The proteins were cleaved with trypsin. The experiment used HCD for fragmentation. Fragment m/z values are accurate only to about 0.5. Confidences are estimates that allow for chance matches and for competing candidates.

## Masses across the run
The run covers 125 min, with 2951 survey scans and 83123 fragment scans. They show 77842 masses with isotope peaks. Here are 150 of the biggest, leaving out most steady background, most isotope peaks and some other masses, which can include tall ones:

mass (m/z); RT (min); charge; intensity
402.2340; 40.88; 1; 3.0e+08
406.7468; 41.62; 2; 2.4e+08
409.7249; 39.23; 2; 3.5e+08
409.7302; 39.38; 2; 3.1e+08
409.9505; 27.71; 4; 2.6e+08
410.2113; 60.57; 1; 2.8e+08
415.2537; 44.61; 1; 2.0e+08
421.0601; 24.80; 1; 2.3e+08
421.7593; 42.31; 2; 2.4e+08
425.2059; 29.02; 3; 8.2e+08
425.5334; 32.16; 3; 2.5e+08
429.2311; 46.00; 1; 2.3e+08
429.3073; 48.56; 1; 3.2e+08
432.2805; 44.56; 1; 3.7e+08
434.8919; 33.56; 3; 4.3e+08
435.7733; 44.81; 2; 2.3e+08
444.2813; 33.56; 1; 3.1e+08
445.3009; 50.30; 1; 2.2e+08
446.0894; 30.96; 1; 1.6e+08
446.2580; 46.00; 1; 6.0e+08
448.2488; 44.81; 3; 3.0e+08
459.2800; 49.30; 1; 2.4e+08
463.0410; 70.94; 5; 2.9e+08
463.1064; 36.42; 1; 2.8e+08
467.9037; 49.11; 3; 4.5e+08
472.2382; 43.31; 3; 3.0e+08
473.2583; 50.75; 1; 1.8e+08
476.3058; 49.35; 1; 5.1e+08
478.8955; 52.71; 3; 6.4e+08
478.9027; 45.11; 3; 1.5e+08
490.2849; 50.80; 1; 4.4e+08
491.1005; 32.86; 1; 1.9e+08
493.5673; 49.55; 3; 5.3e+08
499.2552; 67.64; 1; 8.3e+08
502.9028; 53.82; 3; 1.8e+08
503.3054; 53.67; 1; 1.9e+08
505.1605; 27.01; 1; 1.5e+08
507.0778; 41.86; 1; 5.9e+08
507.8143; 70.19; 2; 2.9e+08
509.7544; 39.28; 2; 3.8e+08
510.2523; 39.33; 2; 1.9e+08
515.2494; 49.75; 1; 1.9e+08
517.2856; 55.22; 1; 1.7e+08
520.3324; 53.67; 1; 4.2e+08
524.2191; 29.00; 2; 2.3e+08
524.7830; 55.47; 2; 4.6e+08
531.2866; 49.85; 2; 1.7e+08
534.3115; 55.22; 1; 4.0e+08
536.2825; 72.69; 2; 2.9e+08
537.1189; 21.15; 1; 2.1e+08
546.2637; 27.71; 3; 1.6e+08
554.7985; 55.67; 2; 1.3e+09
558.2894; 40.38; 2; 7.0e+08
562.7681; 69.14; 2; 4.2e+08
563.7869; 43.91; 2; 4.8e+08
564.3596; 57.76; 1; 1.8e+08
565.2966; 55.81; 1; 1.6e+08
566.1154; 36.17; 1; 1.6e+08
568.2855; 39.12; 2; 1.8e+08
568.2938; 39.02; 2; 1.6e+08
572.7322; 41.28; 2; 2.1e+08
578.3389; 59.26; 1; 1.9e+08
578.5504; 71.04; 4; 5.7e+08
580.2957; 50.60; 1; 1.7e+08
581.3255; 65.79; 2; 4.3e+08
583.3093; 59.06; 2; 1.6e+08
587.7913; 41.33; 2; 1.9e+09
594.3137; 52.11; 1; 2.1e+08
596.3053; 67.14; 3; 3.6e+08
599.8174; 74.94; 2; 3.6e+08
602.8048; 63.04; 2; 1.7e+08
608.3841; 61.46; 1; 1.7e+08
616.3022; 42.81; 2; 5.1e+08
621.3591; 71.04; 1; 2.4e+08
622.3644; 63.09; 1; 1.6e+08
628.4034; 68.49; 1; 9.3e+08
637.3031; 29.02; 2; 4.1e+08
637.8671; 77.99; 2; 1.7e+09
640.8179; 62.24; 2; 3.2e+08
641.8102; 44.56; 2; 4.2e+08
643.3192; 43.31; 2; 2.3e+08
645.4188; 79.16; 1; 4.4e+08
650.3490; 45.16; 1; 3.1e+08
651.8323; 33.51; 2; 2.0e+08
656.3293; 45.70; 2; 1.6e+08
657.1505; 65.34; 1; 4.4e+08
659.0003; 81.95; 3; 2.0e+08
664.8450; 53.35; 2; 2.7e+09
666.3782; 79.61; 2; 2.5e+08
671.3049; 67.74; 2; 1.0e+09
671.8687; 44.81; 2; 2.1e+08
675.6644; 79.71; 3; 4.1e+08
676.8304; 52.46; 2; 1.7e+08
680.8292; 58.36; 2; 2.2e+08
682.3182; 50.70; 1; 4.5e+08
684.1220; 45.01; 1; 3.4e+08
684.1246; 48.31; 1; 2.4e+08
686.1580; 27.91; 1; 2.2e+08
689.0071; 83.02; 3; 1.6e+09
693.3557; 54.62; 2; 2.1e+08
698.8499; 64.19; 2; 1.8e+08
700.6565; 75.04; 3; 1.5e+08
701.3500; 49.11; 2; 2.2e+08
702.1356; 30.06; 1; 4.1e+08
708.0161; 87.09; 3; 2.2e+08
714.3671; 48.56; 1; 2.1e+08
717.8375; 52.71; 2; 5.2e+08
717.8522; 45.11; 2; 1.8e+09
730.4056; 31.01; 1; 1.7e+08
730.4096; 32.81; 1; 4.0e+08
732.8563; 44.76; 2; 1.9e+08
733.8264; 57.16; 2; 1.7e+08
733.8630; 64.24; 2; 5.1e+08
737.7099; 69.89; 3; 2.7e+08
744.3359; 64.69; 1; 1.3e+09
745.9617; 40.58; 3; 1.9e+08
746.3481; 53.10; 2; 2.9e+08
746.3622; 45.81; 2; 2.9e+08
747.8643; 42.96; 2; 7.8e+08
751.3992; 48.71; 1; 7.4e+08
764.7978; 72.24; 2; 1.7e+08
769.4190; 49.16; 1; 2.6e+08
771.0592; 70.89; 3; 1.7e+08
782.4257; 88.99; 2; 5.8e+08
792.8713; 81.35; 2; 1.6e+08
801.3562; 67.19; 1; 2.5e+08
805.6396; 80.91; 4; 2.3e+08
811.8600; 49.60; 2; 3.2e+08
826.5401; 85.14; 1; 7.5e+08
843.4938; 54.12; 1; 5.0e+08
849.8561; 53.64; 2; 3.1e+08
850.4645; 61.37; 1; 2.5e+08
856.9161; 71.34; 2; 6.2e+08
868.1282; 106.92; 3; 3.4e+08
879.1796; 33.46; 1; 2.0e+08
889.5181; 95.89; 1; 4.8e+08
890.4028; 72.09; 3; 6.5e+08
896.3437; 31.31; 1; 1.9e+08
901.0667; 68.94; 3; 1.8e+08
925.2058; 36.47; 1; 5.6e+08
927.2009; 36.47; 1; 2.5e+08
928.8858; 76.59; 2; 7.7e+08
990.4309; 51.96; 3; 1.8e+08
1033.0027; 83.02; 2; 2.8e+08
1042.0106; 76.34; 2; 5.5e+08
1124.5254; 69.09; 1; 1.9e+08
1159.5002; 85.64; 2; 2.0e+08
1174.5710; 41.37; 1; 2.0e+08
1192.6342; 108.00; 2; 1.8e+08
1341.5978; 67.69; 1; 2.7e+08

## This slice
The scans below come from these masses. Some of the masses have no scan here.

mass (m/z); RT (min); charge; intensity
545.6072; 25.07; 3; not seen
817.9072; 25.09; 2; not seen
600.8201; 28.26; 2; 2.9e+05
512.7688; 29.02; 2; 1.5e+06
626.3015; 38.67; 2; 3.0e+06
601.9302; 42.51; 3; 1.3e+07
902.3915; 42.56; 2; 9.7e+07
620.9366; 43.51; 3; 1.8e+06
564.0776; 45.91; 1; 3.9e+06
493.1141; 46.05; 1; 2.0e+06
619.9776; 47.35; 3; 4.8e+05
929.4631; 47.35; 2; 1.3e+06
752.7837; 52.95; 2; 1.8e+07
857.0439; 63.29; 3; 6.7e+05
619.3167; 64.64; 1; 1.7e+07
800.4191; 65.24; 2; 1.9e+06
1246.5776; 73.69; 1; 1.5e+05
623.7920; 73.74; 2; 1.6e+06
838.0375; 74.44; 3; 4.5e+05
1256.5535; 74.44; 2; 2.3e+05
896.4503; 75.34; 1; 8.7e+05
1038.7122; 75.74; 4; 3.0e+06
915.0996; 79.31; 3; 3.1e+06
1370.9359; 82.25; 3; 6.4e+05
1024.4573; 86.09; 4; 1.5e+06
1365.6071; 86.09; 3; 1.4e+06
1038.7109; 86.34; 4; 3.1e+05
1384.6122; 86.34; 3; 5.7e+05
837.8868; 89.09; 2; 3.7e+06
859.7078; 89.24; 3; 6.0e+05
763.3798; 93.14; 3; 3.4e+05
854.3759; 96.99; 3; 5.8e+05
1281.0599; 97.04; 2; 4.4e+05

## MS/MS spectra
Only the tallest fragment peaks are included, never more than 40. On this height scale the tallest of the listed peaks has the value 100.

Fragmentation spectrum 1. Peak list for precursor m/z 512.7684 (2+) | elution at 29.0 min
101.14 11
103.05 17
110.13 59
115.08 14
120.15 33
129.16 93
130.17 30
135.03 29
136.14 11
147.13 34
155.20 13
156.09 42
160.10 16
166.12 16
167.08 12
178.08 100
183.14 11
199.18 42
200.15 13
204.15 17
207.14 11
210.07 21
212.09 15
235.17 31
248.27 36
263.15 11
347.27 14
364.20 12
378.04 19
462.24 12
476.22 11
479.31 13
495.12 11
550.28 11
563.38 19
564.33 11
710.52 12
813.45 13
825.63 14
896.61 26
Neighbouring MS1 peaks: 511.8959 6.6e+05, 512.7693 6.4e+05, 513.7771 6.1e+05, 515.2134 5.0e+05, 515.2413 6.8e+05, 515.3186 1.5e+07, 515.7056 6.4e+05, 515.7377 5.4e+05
What each peak is:
101.14 a1
120.15 imm. F
129.16 y1-H2O
147.13 y1
183.14 b2-NH3
248.27 y2
347.27 y3
462.24 y4 or b4
563.38 y5 or b5
710.52 y6
825.63 y7
896.61 y8
Proposed sequence: KADFTDVTK 99%

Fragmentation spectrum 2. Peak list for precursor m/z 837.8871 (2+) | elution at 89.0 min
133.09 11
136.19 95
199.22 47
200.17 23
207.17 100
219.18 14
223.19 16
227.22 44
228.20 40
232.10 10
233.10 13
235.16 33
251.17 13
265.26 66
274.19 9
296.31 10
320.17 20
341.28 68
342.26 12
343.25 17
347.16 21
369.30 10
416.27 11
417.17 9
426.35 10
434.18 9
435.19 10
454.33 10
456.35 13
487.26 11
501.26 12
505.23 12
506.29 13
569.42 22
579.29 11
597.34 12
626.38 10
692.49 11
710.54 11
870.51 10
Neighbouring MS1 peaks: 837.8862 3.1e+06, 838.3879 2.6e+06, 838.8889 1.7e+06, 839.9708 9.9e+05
What each peak is:
136.19 imm. Y
199.22 a2
227.22 b2
265.26 y2
341.28 b3
426.35 a4
454.33 b4
569.42 b5
626.38 b6
710.54 b7-NH3
870.51 b8-NH3
Proposed sequence: LLNLDGTC(+57.02)ADSYSFV 85%

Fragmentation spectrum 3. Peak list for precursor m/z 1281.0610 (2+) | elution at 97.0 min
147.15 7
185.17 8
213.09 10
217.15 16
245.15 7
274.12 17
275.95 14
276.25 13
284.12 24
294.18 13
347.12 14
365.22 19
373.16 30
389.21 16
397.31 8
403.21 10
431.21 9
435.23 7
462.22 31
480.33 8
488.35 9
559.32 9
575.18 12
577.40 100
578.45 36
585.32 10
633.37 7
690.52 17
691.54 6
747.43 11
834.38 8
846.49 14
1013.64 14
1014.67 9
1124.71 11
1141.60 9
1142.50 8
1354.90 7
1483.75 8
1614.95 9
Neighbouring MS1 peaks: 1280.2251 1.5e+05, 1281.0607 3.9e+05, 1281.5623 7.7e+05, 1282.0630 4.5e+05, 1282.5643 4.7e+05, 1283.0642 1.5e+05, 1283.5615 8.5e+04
What each peak is:
147.15 y1
274.12 b2
276.25 y2-H2O
294.18 y2
347.12 y3-H2O
365.22 y3
389.21 b3
462.22 y4-H2O
480.33 y4
559.32 y5-H2O
575.18 b5
577.40 y5
578.45 y5+i
690.52 y6
691.54 y6+i
1013.64 y8
1014.67 y8+i
1124.71 y9-NH3
1141.60 y9
1142.50 y9+i
1354.90 y11
1483.75 y12
1614.95 y13
Proposed sequence: IC(+57.02)DADPFQMENVQC(+57.02)YLPDAFK 99%

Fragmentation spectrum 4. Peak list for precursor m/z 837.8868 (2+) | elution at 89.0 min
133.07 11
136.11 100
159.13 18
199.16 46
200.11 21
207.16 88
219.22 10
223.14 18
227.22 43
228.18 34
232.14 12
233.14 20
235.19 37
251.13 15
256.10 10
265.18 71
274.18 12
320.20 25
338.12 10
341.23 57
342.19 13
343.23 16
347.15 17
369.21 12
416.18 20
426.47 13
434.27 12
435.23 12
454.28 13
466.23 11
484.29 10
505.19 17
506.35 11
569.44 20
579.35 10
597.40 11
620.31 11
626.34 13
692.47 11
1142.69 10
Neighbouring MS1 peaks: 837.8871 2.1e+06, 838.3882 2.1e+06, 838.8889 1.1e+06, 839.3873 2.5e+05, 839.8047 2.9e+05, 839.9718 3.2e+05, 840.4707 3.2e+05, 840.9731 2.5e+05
Same precursor as scan 2 and at about the same time. Shared peaks include that scan's b2, b3, b4, b5, b6 and y2.
What each peak is:
136.11 imm. Y
199.16 a2
227.22 b2
265.18 y2
341.23 b3
454.28 b4
569.44 b5
626.34 b6
Proposed sequence: LLNLDGTC(+57.02)ADSYSFV 90%

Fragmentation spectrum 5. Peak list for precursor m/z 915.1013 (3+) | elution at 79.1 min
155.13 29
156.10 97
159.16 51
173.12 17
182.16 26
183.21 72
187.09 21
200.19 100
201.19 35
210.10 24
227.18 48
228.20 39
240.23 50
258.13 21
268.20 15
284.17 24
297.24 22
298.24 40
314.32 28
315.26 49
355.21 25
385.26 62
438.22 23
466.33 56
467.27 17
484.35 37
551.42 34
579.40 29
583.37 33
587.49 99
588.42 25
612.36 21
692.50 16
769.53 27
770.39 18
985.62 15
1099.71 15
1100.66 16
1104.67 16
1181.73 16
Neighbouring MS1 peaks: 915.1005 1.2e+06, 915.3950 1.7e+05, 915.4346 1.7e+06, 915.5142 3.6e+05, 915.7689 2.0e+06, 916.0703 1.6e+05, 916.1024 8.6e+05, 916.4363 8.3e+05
What each peak is: no ion series assigned
Proposed sequence: unidentified

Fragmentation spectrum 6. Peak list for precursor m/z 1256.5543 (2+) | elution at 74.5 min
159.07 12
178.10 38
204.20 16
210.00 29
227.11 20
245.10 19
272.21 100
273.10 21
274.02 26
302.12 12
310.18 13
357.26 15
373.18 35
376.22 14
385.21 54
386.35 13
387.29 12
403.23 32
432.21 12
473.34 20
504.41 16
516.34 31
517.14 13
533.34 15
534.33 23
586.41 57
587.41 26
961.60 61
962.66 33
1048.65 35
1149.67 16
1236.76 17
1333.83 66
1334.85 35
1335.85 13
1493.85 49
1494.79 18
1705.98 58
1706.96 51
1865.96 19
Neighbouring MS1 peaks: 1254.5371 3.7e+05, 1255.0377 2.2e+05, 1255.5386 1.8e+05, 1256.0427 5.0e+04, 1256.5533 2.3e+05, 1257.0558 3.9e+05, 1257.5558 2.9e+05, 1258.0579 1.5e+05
What each peak is:
159.07 b2
272.21 y2 or b3
357.26 a4
385.21 b4
473.34 y4
516.34 b5
517.14 b5+i
586.41 y5
587.41 y5+i
961.60 y8
962.66 y8+i
1048.65 y9
1149.67 y10
1236.76 y11
1333.83 y12
1334.85 y12+i
1493.85 y13
1494.79 y13+i
1705.98 y15
1706.96 y15+i
1865.96 y16
Proposed sequence: SAIIMMC(+57.02)PDC(+57.02)PSTSPYDLSNPR 99%

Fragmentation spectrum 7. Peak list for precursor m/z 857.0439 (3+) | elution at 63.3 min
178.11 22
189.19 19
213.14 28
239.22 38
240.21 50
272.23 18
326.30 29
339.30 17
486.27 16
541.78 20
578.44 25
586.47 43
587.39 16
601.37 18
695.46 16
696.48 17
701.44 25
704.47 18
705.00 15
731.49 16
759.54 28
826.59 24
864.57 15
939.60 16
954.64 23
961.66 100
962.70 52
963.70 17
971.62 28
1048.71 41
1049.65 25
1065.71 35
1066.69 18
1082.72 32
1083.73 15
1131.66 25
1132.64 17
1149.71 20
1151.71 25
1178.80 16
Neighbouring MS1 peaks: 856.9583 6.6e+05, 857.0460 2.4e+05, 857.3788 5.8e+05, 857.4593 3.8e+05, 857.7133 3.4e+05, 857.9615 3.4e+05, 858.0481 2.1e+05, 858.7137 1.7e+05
What each peak is:
272.23 y2 or b3
586.47 y5
587.39 y5+i
701.44 y6
704.47 b6
864.57 y7 or b7
961.66 y8 or b8
1048.71 y9
1049.65 y9+i
1131.66 y10-H2O
1132.64 y10-H2O+i
1149.71 y10 or y19²⁺
Proposed sequence: SAIIM(+57.02)MC(+57.02)PDC(+57.02)PSTSPYDLSNPR 15% / (+57.02)-SAIIMMC(+57.02)PDC(+57.02)PSTSPYDLSNPR 15% / SAIIMM(+57.02)C(+57.02)PDC(+57.02)PSTSPYDLSNPR 10%

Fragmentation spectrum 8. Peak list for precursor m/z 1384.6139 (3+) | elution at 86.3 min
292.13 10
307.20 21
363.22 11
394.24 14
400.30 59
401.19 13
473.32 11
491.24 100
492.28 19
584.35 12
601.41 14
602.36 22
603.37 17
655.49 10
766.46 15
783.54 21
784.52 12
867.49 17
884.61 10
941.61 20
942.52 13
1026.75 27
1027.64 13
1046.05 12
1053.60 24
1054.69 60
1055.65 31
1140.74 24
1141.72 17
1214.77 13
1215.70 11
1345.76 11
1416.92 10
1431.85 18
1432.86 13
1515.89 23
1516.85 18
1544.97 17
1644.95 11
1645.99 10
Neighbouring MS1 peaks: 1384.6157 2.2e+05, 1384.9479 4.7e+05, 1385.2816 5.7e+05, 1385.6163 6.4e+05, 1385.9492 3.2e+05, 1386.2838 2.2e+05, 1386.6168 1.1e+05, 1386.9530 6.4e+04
What each peak is:
307.20 y2
394.24 y3
400.30 b3
401.19 b3+i
473.32 y4-H2O
491.24 y4
492.28 y4+i
584.35 b5
601.41 y5-H2O
602.36 y5-NH3
655.49 b6
766.46 y6
783.54 b7
784.52 b7+i
867.49 y7
884.61 b8
941.61 b9
942.52 b9+i
1026.75 a10
1046.05 b19²⁺
1053.60 y9
1054.69 b10
1055.65 b10+i
1140.74 y10
1141.72 y10+i
1214.77 b11
1215.70 b11+i
1345.76 b12
1416.92 b13
1431.85 y12
1432.86 y12+i
1515.89 b14
1516.85 b14+i
1544.97 y13
1644.95 b15
1645.99 b15+i
Proposed sequence: (+57.02)-RADPSAQTGIC(+57.02)MAVEGDNC(+57.02)VFDGVIYQSGETFQPSC(+57.02)K 70%

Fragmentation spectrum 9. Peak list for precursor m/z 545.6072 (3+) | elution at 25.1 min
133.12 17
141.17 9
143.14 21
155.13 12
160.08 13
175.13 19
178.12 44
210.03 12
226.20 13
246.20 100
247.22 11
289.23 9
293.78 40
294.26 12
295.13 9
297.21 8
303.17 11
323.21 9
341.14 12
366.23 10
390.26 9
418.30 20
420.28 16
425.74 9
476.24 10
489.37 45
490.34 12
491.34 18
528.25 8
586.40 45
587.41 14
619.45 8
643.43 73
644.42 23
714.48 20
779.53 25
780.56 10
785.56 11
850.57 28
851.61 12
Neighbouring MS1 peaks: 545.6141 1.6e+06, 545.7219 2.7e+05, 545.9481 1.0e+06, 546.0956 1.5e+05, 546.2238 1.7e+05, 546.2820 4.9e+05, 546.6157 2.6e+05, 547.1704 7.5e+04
What each peak is:
143.14 b2
175.13 y1
246.20 y2
293.78 y6²⁺
303.17 b3
390.26 b8²⁺
418.30 y4
425.74 b9²⁺
489.37 y5
490.34 y5+i
528.25 b5
586.40 y6
587.41 y6+i
643.43 y7
644.42 y7+i
714.48 y8
779.53 b8
780.56 b8+i
785.56 y9
850.57 b9
851.61 b9+i
Proposed sequence: AAC(+57.02)KPPPGAAAGPAGDAR 99%

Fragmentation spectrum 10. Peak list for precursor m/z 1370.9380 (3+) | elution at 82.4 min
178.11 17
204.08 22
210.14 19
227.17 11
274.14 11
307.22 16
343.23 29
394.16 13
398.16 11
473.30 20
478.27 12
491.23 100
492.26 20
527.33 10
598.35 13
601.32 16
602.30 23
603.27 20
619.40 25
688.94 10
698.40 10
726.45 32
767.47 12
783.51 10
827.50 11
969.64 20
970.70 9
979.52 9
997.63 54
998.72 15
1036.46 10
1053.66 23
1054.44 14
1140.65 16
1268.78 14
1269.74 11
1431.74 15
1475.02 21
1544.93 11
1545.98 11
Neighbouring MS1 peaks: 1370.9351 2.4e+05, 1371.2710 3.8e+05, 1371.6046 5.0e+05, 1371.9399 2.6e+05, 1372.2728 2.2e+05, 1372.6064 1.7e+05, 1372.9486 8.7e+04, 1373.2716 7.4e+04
What each peak is:
210.14 b2-H2O
307.22 y2
343.23 b3
394.16 y3
473.30 y4-H2O
491.23 y4
492.26 y4+i
527.33 b5
598.35 b6
601.32 y5-H2O
602.30 y5-NH3
619.40 y5
726.45 b7
827.50 b8
969.64 a10
979.52 y8-NH3 or b10-H2O
997.63 b10
998.72 b10+i
1036.46 y9-NH3
1053.66 y9
1140.65 y10
1268.78 y11
1269.74 y11+i
1431.74 y12
1544.93 y13
1545.98 y13+i
Proposed sequence: RADPSAQTGIC(+57.02)M(+15.99)AVEGDNC(+57.02)VFDGVIYQSGETFQPSC(+57.02)K 90%

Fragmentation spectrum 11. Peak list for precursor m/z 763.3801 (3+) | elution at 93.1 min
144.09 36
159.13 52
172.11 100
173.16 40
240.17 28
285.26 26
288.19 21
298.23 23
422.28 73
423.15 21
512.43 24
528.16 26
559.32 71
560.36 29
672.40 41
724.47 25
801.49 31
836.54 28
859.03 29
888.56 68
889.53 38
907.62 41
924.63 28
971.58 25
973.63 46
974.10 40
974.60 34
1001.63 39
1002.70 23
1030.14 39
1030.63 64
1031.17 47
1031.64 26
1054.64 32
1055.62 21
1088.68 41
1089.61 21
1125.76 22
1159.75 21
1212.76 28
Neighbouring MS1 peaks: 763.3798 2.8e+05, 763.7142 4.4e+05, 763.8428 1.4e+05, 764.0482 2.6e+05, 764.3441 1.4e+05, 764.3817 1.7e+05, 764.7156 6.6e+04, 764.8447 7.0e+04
What each peak is:
288.19 y2
973.63 y16²⁺
1030.14 y17²⁺
1088.68 y9
1089.61 y9+i
Proposed sequence: TQLEELEDELQATE(+57.02)DAKLR 15% / TQLEELEDELQATED(+57.02)AKLR 10% / TQLEELEDELQATEDAK(+57.02)LR 5%

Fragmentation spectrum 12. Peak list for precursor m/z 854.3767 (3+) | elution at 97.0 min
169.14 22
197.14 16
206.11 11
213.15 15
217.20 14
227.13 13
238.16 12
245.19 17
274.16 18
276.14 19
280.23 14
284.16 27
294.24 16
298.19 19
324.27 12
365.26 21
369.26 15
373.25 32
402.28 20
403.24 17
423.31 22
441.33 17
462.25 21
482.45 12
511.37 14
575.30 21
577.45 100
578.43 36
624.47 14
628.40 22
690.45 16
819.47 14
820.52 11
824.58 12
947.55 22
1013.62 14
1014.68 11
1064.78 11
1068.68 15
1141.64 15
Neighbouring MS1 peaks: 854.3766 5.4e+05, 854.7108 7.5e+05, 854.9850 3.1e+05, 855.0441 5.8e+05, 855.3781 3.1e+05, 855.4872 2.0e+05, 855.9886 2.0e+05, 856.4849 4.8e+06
Same neutral mass as scan 3, at another charge and at about the same time. Recurring here: scan 3's b2, b5, y2, y3, y5, y6, y8 and y9.
What each peak is:
274.16 b2
294.24 y2
365.26 y3
462.25 y4-H2O
575.30 b5
577.45 y5
578.43 y5+i
690.45 y6
819.47 b7
947.55 b8
1013.62 y8
1014.68 y8+i
1141.64 y9
Proposed sequence: IC(+57.02)DADPFQMENVQC(+57.02)YLPDAFK 99%

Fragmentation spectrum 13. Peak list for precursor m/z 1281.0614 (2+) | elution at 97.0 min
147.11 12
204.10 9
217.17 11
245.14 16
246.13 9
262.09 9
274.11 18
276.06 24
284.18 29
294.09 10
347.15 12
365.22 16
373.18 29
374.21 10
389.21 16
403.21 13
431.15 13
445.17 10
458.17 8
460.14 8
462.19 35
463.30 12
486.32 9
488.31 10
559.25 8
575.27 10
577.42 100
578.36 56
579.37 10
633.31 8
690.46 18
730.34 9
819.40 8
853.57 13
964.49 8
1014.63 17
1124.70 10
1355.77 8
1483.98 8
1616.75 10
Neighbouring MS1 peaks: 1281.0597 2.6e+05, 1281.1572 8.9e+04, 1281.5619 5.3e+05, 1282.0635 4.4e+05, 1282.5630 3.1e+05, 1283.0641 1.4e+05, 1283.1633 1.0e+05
Same neutral mass as scan 12, at another charge and at about the same time. Recurring here: scan 12's b2, b5, b7, y2, y3, y5 and y6.
What each peak is:
147.11 y1
274.11 b2
294.09 y2
347.15 y3-H2O
365.22 y3
389.21 b3
460.14 b4
462.19 y4-H2O
559.25 y5-H2O
575.27 b5
577.42 y5
690.46 y6
819.40 b7
853.57 y7
1124.70 y9-NH3
1483.98 y12
Proposed sequence: IC(+57.02)DADPFQMENVQC(+57.02)YLPDAFK 99%

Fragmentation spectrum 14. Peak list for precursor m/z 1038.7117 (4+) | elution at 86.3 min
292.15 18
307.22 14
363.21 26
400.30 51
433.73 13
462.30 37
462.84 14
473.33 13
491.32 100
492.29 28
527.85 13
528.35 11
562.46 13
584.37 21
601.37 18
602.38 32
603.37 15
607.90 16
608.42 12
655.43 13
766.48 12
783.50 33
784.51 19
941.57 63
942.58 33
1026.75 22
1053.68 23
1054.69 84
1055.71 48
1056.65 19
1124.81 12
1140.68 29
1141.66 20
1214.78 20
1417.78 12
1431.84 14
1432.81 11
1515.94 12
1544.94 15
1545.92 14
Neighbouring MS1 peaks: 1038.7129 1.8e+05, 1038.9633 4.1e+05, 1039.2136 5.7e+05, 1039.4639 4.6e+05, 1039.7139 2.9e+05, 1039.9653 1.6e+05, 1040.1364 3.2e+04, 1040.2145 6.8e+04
What each peak is:
307.22 y2
400.30 b3
473.33 y4-H2O
491.32 y4
492.29 y4+i
584.37 b5
601.37 y5-H2O
602.38 y5-NH3
603.37 y5-NH3+i
607.90 b11²⁺
655.43 b6
766.48 y6
783.50 b7
784.51 b7+i
941.57 b9
942.58 b9+i
1026.75 a10
1053.68 y9
1054.69 b10
1055.71 b10+i
1140.68 y10
1141.66 y10+i
1214.78 b11
1431.84 y12
1432.81 y12+i
1515.94 b14
1544.94 y13
1545.92 y13+i
Proposed sequence: (+57.02)-RADPSAQTGIC(+57.02)MAVEGDNC(+57.02)VFDGVIYQSGETFQPSC(+57.02)K 40%

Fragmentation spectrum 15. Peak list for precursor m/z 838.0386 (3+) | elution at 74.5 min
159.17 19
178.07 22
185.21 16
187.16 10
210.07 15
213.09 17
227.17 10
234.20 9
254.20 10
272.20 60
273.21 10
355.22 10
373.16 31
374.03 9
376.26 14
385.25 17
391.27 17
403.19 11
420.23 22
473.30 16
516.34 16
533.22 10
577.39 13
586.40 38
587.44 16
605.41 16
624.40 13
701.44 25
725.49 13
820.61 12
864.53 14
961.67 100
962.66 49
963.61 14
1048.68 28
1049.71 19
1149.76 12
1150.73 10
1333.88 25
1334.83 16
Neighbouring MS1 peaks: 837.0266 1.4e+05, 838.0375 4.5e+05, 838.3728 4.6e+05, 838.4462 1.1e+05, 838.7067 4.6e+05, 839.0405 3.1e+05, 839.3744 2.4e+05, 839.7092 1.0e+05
Same neutral mass as scan 6, in a different charge state and at about the same time. Recurring here: scan 6's b2, b4, b5, y4, y5, y8, y9 and y10.
What each peak is:
159.17 b2
254.20 b3-H2O or y2-H2O
272.20 y2 or b3
385.25 b4
473.30 y4
516.34 b5
586.40 y5
587.44 y5+i
701.44 y6
864.53 y7
961.67 y8
962.66 y8+i
1048.68 y9
1049.71 y9+i
1149.76 y10
1150.73 y10+i
Proposed sequence: SAIIMMC(+57.02)PDC(+57.02)PSTSPYDLSNPR 99%

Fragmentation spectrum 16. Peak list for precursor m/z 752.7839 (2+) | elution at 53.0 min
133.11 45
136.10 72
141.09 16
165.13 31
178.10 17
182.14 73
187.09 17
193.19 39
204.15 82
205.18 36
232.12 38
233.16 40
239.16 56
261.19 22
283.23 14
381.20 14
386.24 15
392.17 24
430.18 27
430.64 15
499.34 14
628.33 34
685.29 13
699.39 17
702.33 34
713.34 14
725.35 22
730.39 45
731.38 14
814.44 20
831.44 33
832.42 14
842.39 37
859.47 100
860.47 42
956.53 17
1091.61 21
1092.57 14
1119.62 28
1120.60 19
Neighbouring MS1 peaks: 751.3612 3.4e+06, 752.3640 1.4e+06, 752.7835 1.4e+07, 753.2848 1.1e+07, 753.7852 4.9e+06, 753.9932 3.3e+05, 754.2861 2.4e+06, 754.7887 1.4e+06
What each peak is:
133.11 a1
136.10 imm. Y
182.14 y1
204.15 a2
232.12 b2
239.16 y2
386.24 y3
392.17 b3
430.18 b7²⁺
628.33 y5-H2O
713.34 b6-NH3
730.39 b6
731.38 b6+i
859.47 b7
860.47 b7+i
956.53 b8
Proposed sequence: C(+57.02)AC(+57.02)SNHEPYFGY 99%

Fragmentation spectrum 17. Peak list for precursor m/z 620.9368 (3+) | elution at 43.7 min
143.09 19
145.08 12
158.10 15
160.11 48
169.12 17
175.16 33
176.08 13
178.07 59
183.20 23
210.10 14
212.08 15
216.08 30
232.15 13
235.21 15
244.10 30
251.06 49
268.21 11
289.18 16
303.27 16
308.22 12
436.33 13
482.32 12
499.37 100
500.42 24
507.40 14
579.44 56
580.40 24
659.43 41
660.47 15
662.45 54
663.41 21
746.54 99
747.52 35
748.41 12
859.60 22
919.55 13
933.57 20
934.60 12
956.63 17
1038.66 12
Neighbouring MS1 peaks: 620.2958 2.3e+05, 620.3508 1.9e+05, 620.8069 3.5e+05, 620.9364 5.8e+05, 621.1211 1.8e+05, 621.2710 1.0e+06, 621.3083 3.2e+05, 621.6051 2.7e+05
What each peak is:
145.08 a1
158.10 y1-NH3
175.16 y1
216.08 a2
232.15 y2
244.10 b2
303.27 y3
482.32 y5-NH3
499.37 y5
500.42 y5+i
507.40 y10²⁺
579.44 y12²⁺
659.43 y6
660.47 y6+i
746.54 y7
747.52 y7+i
859.60 y8
956.63 y9
Proposed sequence: (+57.02)-DAC(+57.02)QGDSGGPLSC(+57.02)PVAGR 35% / D(+57.02)AC(+57.02)QGDSGGPLSC(+57.02)PVAGR 25% / DAC(+57.02)QGD(+57.02)SGGPLSC(+57.02)PVAGR 5%

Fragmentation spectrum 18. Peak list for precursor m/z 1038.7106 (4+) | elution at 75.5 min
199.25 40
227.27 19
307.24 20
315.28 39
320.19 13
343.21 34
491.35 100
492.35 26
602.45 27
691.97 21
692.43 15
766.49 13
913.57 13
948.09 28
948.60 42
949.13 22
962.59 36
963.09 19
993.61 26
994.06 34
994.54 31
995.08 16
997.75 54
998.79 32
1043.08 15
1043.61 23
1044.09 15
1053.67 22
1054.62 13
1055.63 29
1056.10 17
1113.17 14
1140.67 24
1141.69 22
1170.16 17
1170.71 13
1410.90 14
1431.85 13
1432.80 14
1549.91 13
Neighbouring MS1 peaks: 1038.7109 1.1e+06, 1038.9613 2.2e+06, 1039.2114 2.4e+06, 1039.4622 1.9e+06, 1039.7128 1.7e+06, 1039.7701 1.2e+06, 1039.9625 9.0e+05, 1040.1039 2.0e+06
What each peak is: no ion series assigned
Proposed sequence: no reliable match

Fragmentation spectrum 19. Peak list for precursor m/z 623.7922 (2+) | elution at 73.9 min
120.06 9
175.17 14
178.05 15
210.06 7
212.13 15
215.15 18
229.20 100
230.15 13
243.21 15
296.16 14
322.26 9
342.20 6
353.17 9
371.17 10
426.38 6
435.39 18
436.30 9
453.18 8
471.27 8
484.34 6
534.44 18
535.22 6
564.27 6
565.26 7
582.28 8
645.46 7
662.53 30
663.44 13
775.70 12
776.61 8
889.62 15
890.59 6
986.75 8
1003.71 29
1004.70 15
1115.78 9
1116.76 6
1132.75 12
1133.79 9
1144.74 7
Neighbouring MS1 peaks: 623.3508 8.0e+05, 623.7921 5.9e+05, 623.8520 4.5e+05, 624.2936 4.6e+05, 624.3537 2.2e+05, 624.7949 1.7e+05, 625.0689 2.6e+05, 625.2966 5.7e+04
What each peak is:
212.13 y2-NH3
229.20 y2
296.16 a2
342.20 y3
453.18 y4-H2O
471.27 y4
Proposed sequence: C(+57.02)YPNPGSELPL 99%

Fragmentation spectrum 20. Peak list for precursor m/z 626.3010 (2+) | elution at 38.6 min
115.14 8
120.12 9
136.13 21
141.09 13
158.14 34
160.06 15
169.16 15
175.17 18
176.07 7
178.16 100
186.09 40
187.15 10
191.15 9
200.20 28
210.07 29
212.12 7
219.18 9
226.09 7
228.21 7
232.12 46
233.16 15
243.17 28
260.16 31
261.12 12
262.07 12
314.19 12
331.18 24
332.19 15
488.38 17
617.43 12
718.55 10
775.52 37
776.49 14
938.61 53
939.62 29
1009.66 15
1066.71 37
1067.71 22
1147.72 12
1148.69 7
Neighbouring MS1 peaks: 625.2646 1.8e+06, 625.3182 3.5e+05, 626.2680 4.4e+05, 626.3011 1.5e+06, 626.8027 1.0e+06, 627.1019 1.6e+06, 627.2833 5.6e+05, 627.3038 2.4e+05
What each peak is:
136.13 imm. Y
158.14 a2
169.16 b2-NH3
175.17 y1
186.09 b2
226.09 b3-NH3
243.17 b3
314.19 b4
488.38 y4
718.55 y6
775.52 y7
776.49 y7+i
938.61 y8
939.62 y8+i
1009.66 y9
1066.71 y10
1067.71 y10+i
Proposed sequence: NAGAYGTEALER 99%

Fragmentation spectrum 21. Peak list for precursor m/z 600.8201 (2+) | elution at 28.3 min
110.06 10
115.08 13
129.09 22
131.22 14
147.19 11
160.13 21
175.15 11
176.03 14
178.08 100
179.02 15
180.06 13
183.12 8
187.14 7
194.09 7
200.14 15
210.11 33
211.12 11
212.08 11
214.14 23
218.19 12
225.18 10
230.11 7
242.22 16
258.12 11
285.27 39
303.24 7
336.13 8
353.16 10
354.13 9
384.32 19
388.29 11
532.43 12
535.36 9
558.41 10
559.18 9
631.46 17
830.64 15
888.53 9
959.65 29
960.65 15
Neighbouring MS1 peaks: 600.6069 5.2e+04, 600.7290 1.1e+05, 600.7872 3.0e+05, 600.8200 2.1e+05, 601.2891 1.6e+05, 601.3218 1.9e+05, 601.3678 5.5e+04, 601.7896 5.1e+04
What each peak is:
175.15 y1
214.14 y2-H2O or a2
225.18 b2-NH3
242.22 b2
285.27 y3-H2O
303.24 y3
532.43 y5
631.46 y6
830.64 y8
959.65 y9
960.65 y9+i
Proposed sequence: IQEAQVTQAGR 99%

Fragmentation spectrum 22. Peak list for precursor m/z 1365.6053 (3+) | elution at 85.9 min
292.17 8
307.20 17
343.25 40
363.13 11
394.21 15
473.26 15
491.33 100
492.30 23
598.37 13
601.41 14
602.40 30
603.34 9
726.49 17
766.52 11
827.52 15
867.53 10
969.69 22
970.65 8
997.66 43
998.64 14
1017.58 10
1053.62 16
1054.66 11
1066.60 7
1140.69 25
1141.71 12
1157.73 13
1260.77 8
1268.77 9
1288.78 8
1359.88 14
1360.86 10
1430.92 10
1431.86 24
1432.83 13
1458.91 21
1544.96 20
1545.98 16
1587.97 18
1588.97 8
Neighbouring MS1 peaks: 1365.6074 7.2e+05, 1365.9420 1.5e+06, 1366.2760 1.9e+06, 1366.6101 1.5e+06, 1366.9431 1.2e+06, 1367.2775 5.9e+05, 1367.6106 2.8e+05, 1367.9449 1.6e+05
Compared with scan 10, this peptide measures about 16.00 Da lighter. Recurring here: scan 10's b10, y2, y3, y4, y9, y11, y12 and y13.
What each peak is:
307.20 y2
343.25 b3
394.21 y3
473.26 y4-H2O
491.33 y4
492.30 y4+i
598.37 b6
601.41 y5-H2O
602.40 y5-NH3
603.34 y5-NH3+i
726.49 b7
766.52 y6
827.52 b8
867.53 y7
969.69 a10
997.66 b10
998.64 b10+i
1017.58 b19²⁺
1053.62 y9
1054.66 y9+i
1066.60 b20²⁺
1140.69 y10 or b21²⁺
1157.73 b11
1260.77 a12
1268.77 y11
1288.78 b12
1430.92 a14
1431.86 y12
1432.83 y12+i
1458.91 b14
1544.96 y13
1545.98 y13+i
1587.97 b15
1588.97 b15+i
Proposed sequence: RADPSAQTGIC(+57.02)MAVEGDNC(+57.02)VFDGVIYQSGETFQPSC(+57.02)K 99%

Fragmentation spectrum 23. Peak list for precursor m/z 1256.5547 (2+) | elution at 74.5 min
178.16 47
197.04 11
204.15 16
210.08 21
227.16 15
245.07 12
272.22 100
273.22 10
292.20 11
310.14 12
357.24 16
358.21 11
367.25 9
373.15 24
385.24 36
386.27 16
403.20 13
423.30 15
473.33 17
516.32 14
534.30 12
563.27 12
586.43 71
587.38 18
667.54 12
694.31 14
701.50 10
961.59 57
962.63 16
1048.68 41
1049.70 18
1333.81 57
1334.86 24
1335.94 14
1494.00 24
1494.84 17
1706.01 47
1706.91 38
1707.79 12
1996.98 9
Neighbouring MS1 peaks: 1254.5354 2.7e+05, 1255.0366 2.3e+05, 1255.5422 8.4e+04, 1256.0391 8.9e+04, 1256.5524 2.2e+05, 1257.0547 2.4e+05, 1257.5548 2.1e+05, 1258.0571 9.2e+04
The same precursor as scan 6 and at about the same time. Shared peaks include that scan's b4, b5, y4, y5, y8, y9, y12 and y15.
What each peak is:
272.22 y2 or b3
357.24 a4
367.25 b4-H2O
385.24 b4
386.27 y3
473.33 y4
516.32 b5
586.43 y5
587.38 y5+i
667.54 y12²⁺
701.50 y6
961.59 y8
962.63 y8+i
1048.68 y9
1049.70 y9+i
1333.81 y12
1334.86 y12+i
1706.01 y15
1706.91 y15+i
1996.98 y17
Proposed sequence: SAIIMMC(+57.02)PDC(+57.02)PSTSPYDLSNPR 99%

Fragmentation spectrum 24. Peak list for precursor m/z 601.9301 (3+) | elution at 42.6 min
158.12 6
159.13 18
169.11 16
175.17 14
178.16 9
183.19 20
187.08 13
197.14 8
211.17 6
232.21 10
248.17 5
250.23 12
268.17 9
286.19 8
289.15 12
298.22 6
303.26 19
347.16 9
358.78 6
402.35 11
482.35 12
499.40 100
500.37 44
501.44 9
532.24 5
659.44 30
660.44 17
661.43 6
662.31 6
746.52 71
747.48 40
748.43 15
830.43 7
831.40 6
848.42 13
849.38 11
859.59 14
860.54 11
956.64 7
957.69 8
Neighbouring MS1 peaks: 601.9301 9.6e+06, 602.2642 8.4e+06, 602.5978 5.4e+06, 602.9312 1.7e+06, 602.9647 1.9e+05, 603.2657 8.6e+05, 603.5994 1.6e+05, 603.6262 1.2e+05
What each peak is:
158.12 y1-NH3
159.13 a2
169.11 b2-H2O
175.17 y1
187.08 b2
232.21 y2
250.23 y5²⁺
286.19 y3-NH3
303.26 y3
347.16 b3
402.35 y4
482.35 y5-NH3
499.40 y5
500.37 y5+i
532.24 b5
659.44 y6
746.52 y7
747.48 y7+i
830.43 b9-H2O
848.42 b9
859.59 y8
956.64 y9
Proposed sequence: DAC(+57.02)QGDSGGPLSC(+57.02)PVAGR 99%

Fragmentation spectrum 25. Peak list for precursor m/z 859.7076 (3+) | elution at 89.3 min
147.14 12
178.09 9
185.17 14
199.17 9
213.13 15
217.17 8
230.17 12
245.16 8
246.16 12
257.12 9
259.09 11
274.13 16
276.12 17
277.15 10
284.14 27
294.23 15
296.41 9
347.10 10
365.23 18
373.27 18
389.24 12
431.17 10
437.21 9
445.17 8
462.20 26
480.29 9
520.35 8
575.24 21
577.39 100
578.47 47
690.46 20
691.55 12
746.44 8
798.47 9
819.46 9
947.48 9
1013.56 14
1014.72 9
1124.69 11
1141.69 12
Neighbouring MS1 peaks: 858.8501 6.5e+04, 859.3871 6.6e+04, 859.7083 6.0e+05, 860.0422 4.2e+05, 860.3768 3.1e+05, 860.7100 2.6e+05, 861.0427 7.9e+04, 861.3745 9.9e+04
Against scan 12, the neutral mass is about 15.99 Da heavier. Shared peaks include scan 12's b7, b8, y2, y3, y5, y6, y8 and y9.
What each peak is:
147.14 y1
246.16 a2
274.13 b2
294.23 y2
365.23 y3
389.24 b3
462.20 y4-H2O
480.29 y4
575.24 b5
577.39 y5
578.47 y5+i
690.46 y6
819.46 b7
947.48 b8
1013.56 y8
1014.72 y8+i
1141.69 y9
Proposed sequence: IC(+57.02)DADPFQM(+15.99)ENVQC(+57.02)YLPDAFK 99%

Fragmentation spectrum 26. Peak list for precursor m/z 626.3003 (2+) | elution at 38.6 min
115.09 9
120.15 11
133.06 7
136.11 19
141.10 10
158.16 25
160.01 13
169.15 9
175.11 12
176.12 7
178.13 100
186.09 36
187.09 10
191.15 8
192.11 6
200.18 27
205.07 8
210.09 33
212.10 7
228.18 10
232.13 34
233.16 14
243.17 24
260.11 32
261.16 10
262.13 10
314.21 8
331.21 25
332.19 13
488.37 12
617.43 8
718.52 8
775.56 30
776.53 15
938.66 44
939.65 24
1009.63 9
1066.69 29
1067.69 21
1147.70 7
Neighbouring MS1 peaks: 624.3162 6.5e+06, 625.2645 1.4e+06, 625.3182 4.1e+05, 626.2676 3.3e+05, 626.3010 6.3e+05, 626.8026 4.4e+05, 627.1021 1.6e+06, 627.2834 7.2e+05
Same precursor as scan 20 and at about the same time. Recurring here: scan 20's b4, y1, y4, y6, y7, y8, y9 and y10.
What each peak is:
136.11 imm. Y
158.16 a2 or y1-NH3
169.15 b2-NH3
175.11 y1
186.09 b2
243.17 b3
314.21 b4
488.37 y4
718.52 y6
775.56 y7
776.53 y7+i
938.66 y8
939.65 y8+i
1009.63 y9
1066.69 y10
1067.69 y10+i
Proposed sequence: NAGAYGTEALER 99%

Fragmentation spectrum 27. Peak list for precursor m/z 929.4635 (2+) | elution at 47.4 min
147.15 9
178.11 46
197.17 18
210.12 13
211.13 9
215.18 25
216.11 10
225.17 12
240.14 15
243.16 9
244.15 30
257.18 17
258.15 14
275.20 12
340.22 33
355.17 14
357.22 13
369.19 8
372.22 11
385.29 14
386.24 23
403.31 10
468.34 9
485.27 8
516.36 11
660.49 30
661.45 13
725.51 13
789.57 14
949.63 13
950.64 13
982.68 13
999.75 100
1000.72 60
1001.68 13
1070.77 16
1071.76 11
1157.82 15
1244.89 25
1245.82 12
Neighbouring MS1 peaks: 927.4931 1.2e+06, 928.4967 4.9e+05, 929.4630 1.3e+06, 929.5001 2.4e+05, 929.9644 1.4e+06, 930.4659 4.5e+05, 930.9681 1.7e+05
What each peak is:
147.15 y1
215.18 a2
243.16 b2
275.20 y2
340.22 b3-H2O
385.29 y3-H2O
403.31 y3
468.34 b4-H2O
516.36 y4
660.49 y6
661.45 y6+i
789.57 y7
982.68 y9-NH3
999.75 y9
1000.72 y9+i
1070.77 y10
1071.76 y10+i
1157.82 y11
1244.89 y12
1245.82 y12+i
Proposed sequence: EIDQQSSAPLEGSLQQK 99%

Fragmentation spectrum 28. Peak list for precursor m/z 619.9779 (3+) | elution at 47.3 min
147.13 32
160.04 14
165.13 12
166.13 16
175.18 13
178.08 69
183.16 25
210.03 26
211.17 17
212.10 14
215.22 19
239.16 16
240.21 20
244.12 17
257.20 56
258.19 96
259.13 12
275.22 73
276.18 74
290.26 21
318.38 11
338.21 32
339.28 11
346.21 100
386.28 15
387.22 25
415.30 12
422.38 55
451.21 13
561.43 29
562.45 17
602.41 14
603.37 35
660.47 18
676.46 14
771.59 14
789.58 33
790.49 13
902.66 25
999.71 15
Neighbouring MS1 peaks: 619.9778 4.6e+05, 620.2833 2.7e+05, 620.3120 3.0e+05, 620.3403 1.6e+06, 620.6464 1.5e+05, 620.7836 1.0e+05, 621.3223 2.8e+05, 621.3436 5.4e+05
Same neutral mass as scan 27, at another charge and at about the same time. The peaks in common include that scan's y1, y2, y6, y7 and y9.
What each peak is:
147.13 y1
215.22 a2
257.20 y2-H2O
275.22 y2
386.28 y3-NH3
603.37 y5
660.47 y6
789.58 y7
790.49 y7+i
902.66 y8
999.71 y9
Proposed sequence: EIDQQSSAPLEGSLQQK 99%

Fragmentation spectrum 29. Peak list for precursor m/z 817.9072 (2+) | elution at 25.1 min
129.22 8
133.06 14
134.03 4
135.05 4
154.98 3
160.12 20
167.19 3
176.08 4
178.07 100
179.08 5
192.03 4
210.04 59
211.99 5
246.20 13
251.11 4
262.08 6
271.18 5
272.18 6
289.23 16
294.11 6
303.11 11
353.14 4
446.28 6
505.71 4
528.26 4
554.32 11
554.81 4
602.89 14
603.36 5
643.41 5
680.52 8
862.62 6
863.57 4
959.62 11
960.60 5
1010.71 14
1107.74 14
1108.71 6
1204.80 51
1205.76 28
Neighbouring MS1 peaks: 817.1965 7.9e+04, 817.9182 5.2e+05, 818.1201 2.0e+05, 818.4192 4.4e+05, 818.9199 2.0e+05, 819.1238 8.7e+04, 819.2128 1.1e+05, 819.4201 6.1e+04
Same neutral mass as scan 9, at another charge and at about the same time. Shared peaks include scan 9's b3, y2 and y7.
What each peak is:
246.20 y2
303.11 b3
554.32 y13²⁺
602.89 y14²⁺
643.41 y7
1010.71 y12
1107.74 y13
1108.71 y13+i
1204.80 y14
1205.76 y14+i
Proposed sequence: AAC(+57.02)KPPPGAAAGPAGDAR 90%

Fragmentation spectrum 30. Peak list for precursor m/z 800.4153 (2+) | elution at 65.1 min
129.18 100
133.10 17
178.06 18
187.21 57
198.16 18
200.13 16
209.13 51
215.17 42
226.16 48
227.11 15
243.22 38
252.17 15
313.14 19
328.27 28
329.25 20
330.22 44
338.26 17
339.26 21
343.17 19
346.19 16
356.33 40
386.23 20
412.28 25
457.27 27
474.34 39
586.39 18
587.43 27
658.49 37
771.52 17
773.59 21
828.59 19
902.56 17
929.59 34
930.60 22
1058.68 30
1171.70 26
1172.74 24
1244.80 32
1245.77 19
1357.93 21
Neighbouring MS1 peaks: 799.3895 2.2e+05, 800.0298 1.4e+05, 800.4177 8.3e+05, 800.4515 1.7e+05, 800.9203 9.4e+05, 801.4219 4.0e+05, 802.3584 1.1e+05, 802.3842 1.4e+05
What each peak is:
187.21 a2
198.16 b2-NH3
215.17 b2
330.22 b3
412.28 b4-NH3
457.27 y4-NH3
474.34 y4
586.39 y10²⁺
771.52 y6
828.59 y7
929.59 y8
930.60 y8+i
1058.68 y9
1171.70 y10
1172.74 y10+i
Proposed sequence: TLDVLETGC(+57.02)HVLSR 95%

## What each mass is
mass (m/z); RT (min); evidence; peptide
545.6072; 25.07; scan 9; AAC(+57.02)KPPPGAAAGPAGDAR
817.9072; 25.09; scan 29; AAC(+57.02)KPPPGAAAGPAGDAR
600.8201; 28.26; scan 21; IQEAQVTQAGR
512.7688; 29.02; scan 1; KADFTDVTK
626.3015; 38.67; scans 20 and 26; NAGAYGTEALER
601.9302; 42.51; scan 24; DAC(+57.02)QGDSGGPLSC(+57.02)PVAGR
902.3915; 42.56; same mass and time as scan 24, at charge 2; DAC(+57.02)QGDSGGPLSC(+57.02)PVAGR
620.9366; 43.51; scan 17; (+57.02)-DAC(+57.02)QGDSGGPLSC(+57.02)PVAGR (only a guess)
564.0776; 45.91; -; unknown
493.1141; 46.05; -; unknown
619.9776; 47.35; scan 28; EIDQQSSAPLEGSLQQK
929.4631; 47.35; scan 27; EIDQQSSAPLEGSLQQK
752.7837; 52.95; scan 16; C(+57.02)AC(+57.02)SNHEPYFGY
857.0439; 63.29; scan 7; SAIIM(+57.02)MC(+57.02)PDC(+57.02)PSTSPYDLSNPR (only a guess)
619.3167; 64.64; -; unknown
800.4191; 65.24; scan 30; TLDVLETGC(+57.02)HVLSR
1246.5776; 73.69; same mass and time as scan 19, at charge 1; C(+57.02)YPNPGSELPL
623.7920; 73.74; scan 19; C(+57.02)YPNPGSELPL
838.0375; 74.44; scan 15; SAIIMMC(+57.02)PDC(+57.02)PSTSPYDLSNPR
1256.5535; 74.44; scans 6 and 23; SAIIMMC(+57.02)PDC(+57.02)PSTSPYDLSNPR
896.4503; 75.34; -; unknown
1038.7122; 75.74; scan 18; unknown
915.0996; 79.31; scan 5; unknown
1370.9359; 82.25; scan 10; RADPSAQTGIC(+57.02)M(+15.99)AVEGDNC(+57.02)VFDGVIYQSGETFQPSC(+57.02)K
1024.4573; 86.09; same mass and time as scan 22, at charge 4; RADPSAQTGIC(+57.02)MAVEGDNC(+57.02)VFDGVIYQSGETFQPSC(+57.02)K
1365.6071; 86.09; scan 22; RADPSAQTGIC(+57.02)MAVEGDNC(+57.02)VFDGVIYQSGETFQPSC(+57.02)K
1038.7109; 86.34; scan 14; (+57.02)-RADPSAQTGIC(+57.02)MAVEGDNC(+57.02)VFDGVIYQSGETFQPSC(+57.02)K (only a guess)
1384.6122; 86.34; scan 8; (+57.02)-RADPSAQTGIC(+57.02)MAVEGDNC(+57.02)VFDGVIYQSGETFQPSC(+57.02)K (uncertain)
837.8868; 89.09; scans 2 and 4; LLNLDGTC(+57.02)ADSYSFV
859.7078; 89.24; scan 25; IC(+57.02)DADPFQM(+15.99)ENVQC(+57.02)YLPDAFK
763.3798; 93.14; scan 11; TQLEELEDELQATE(+57.02)DAKLR (only a guess)
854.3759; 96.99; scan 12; IC(+57.02)DADPFQMENVQC(+57.02)YLPDAFK
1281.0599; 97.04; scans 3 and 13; IC(+57.02)DADPFQMENVQC(+57.02)YLPDAFK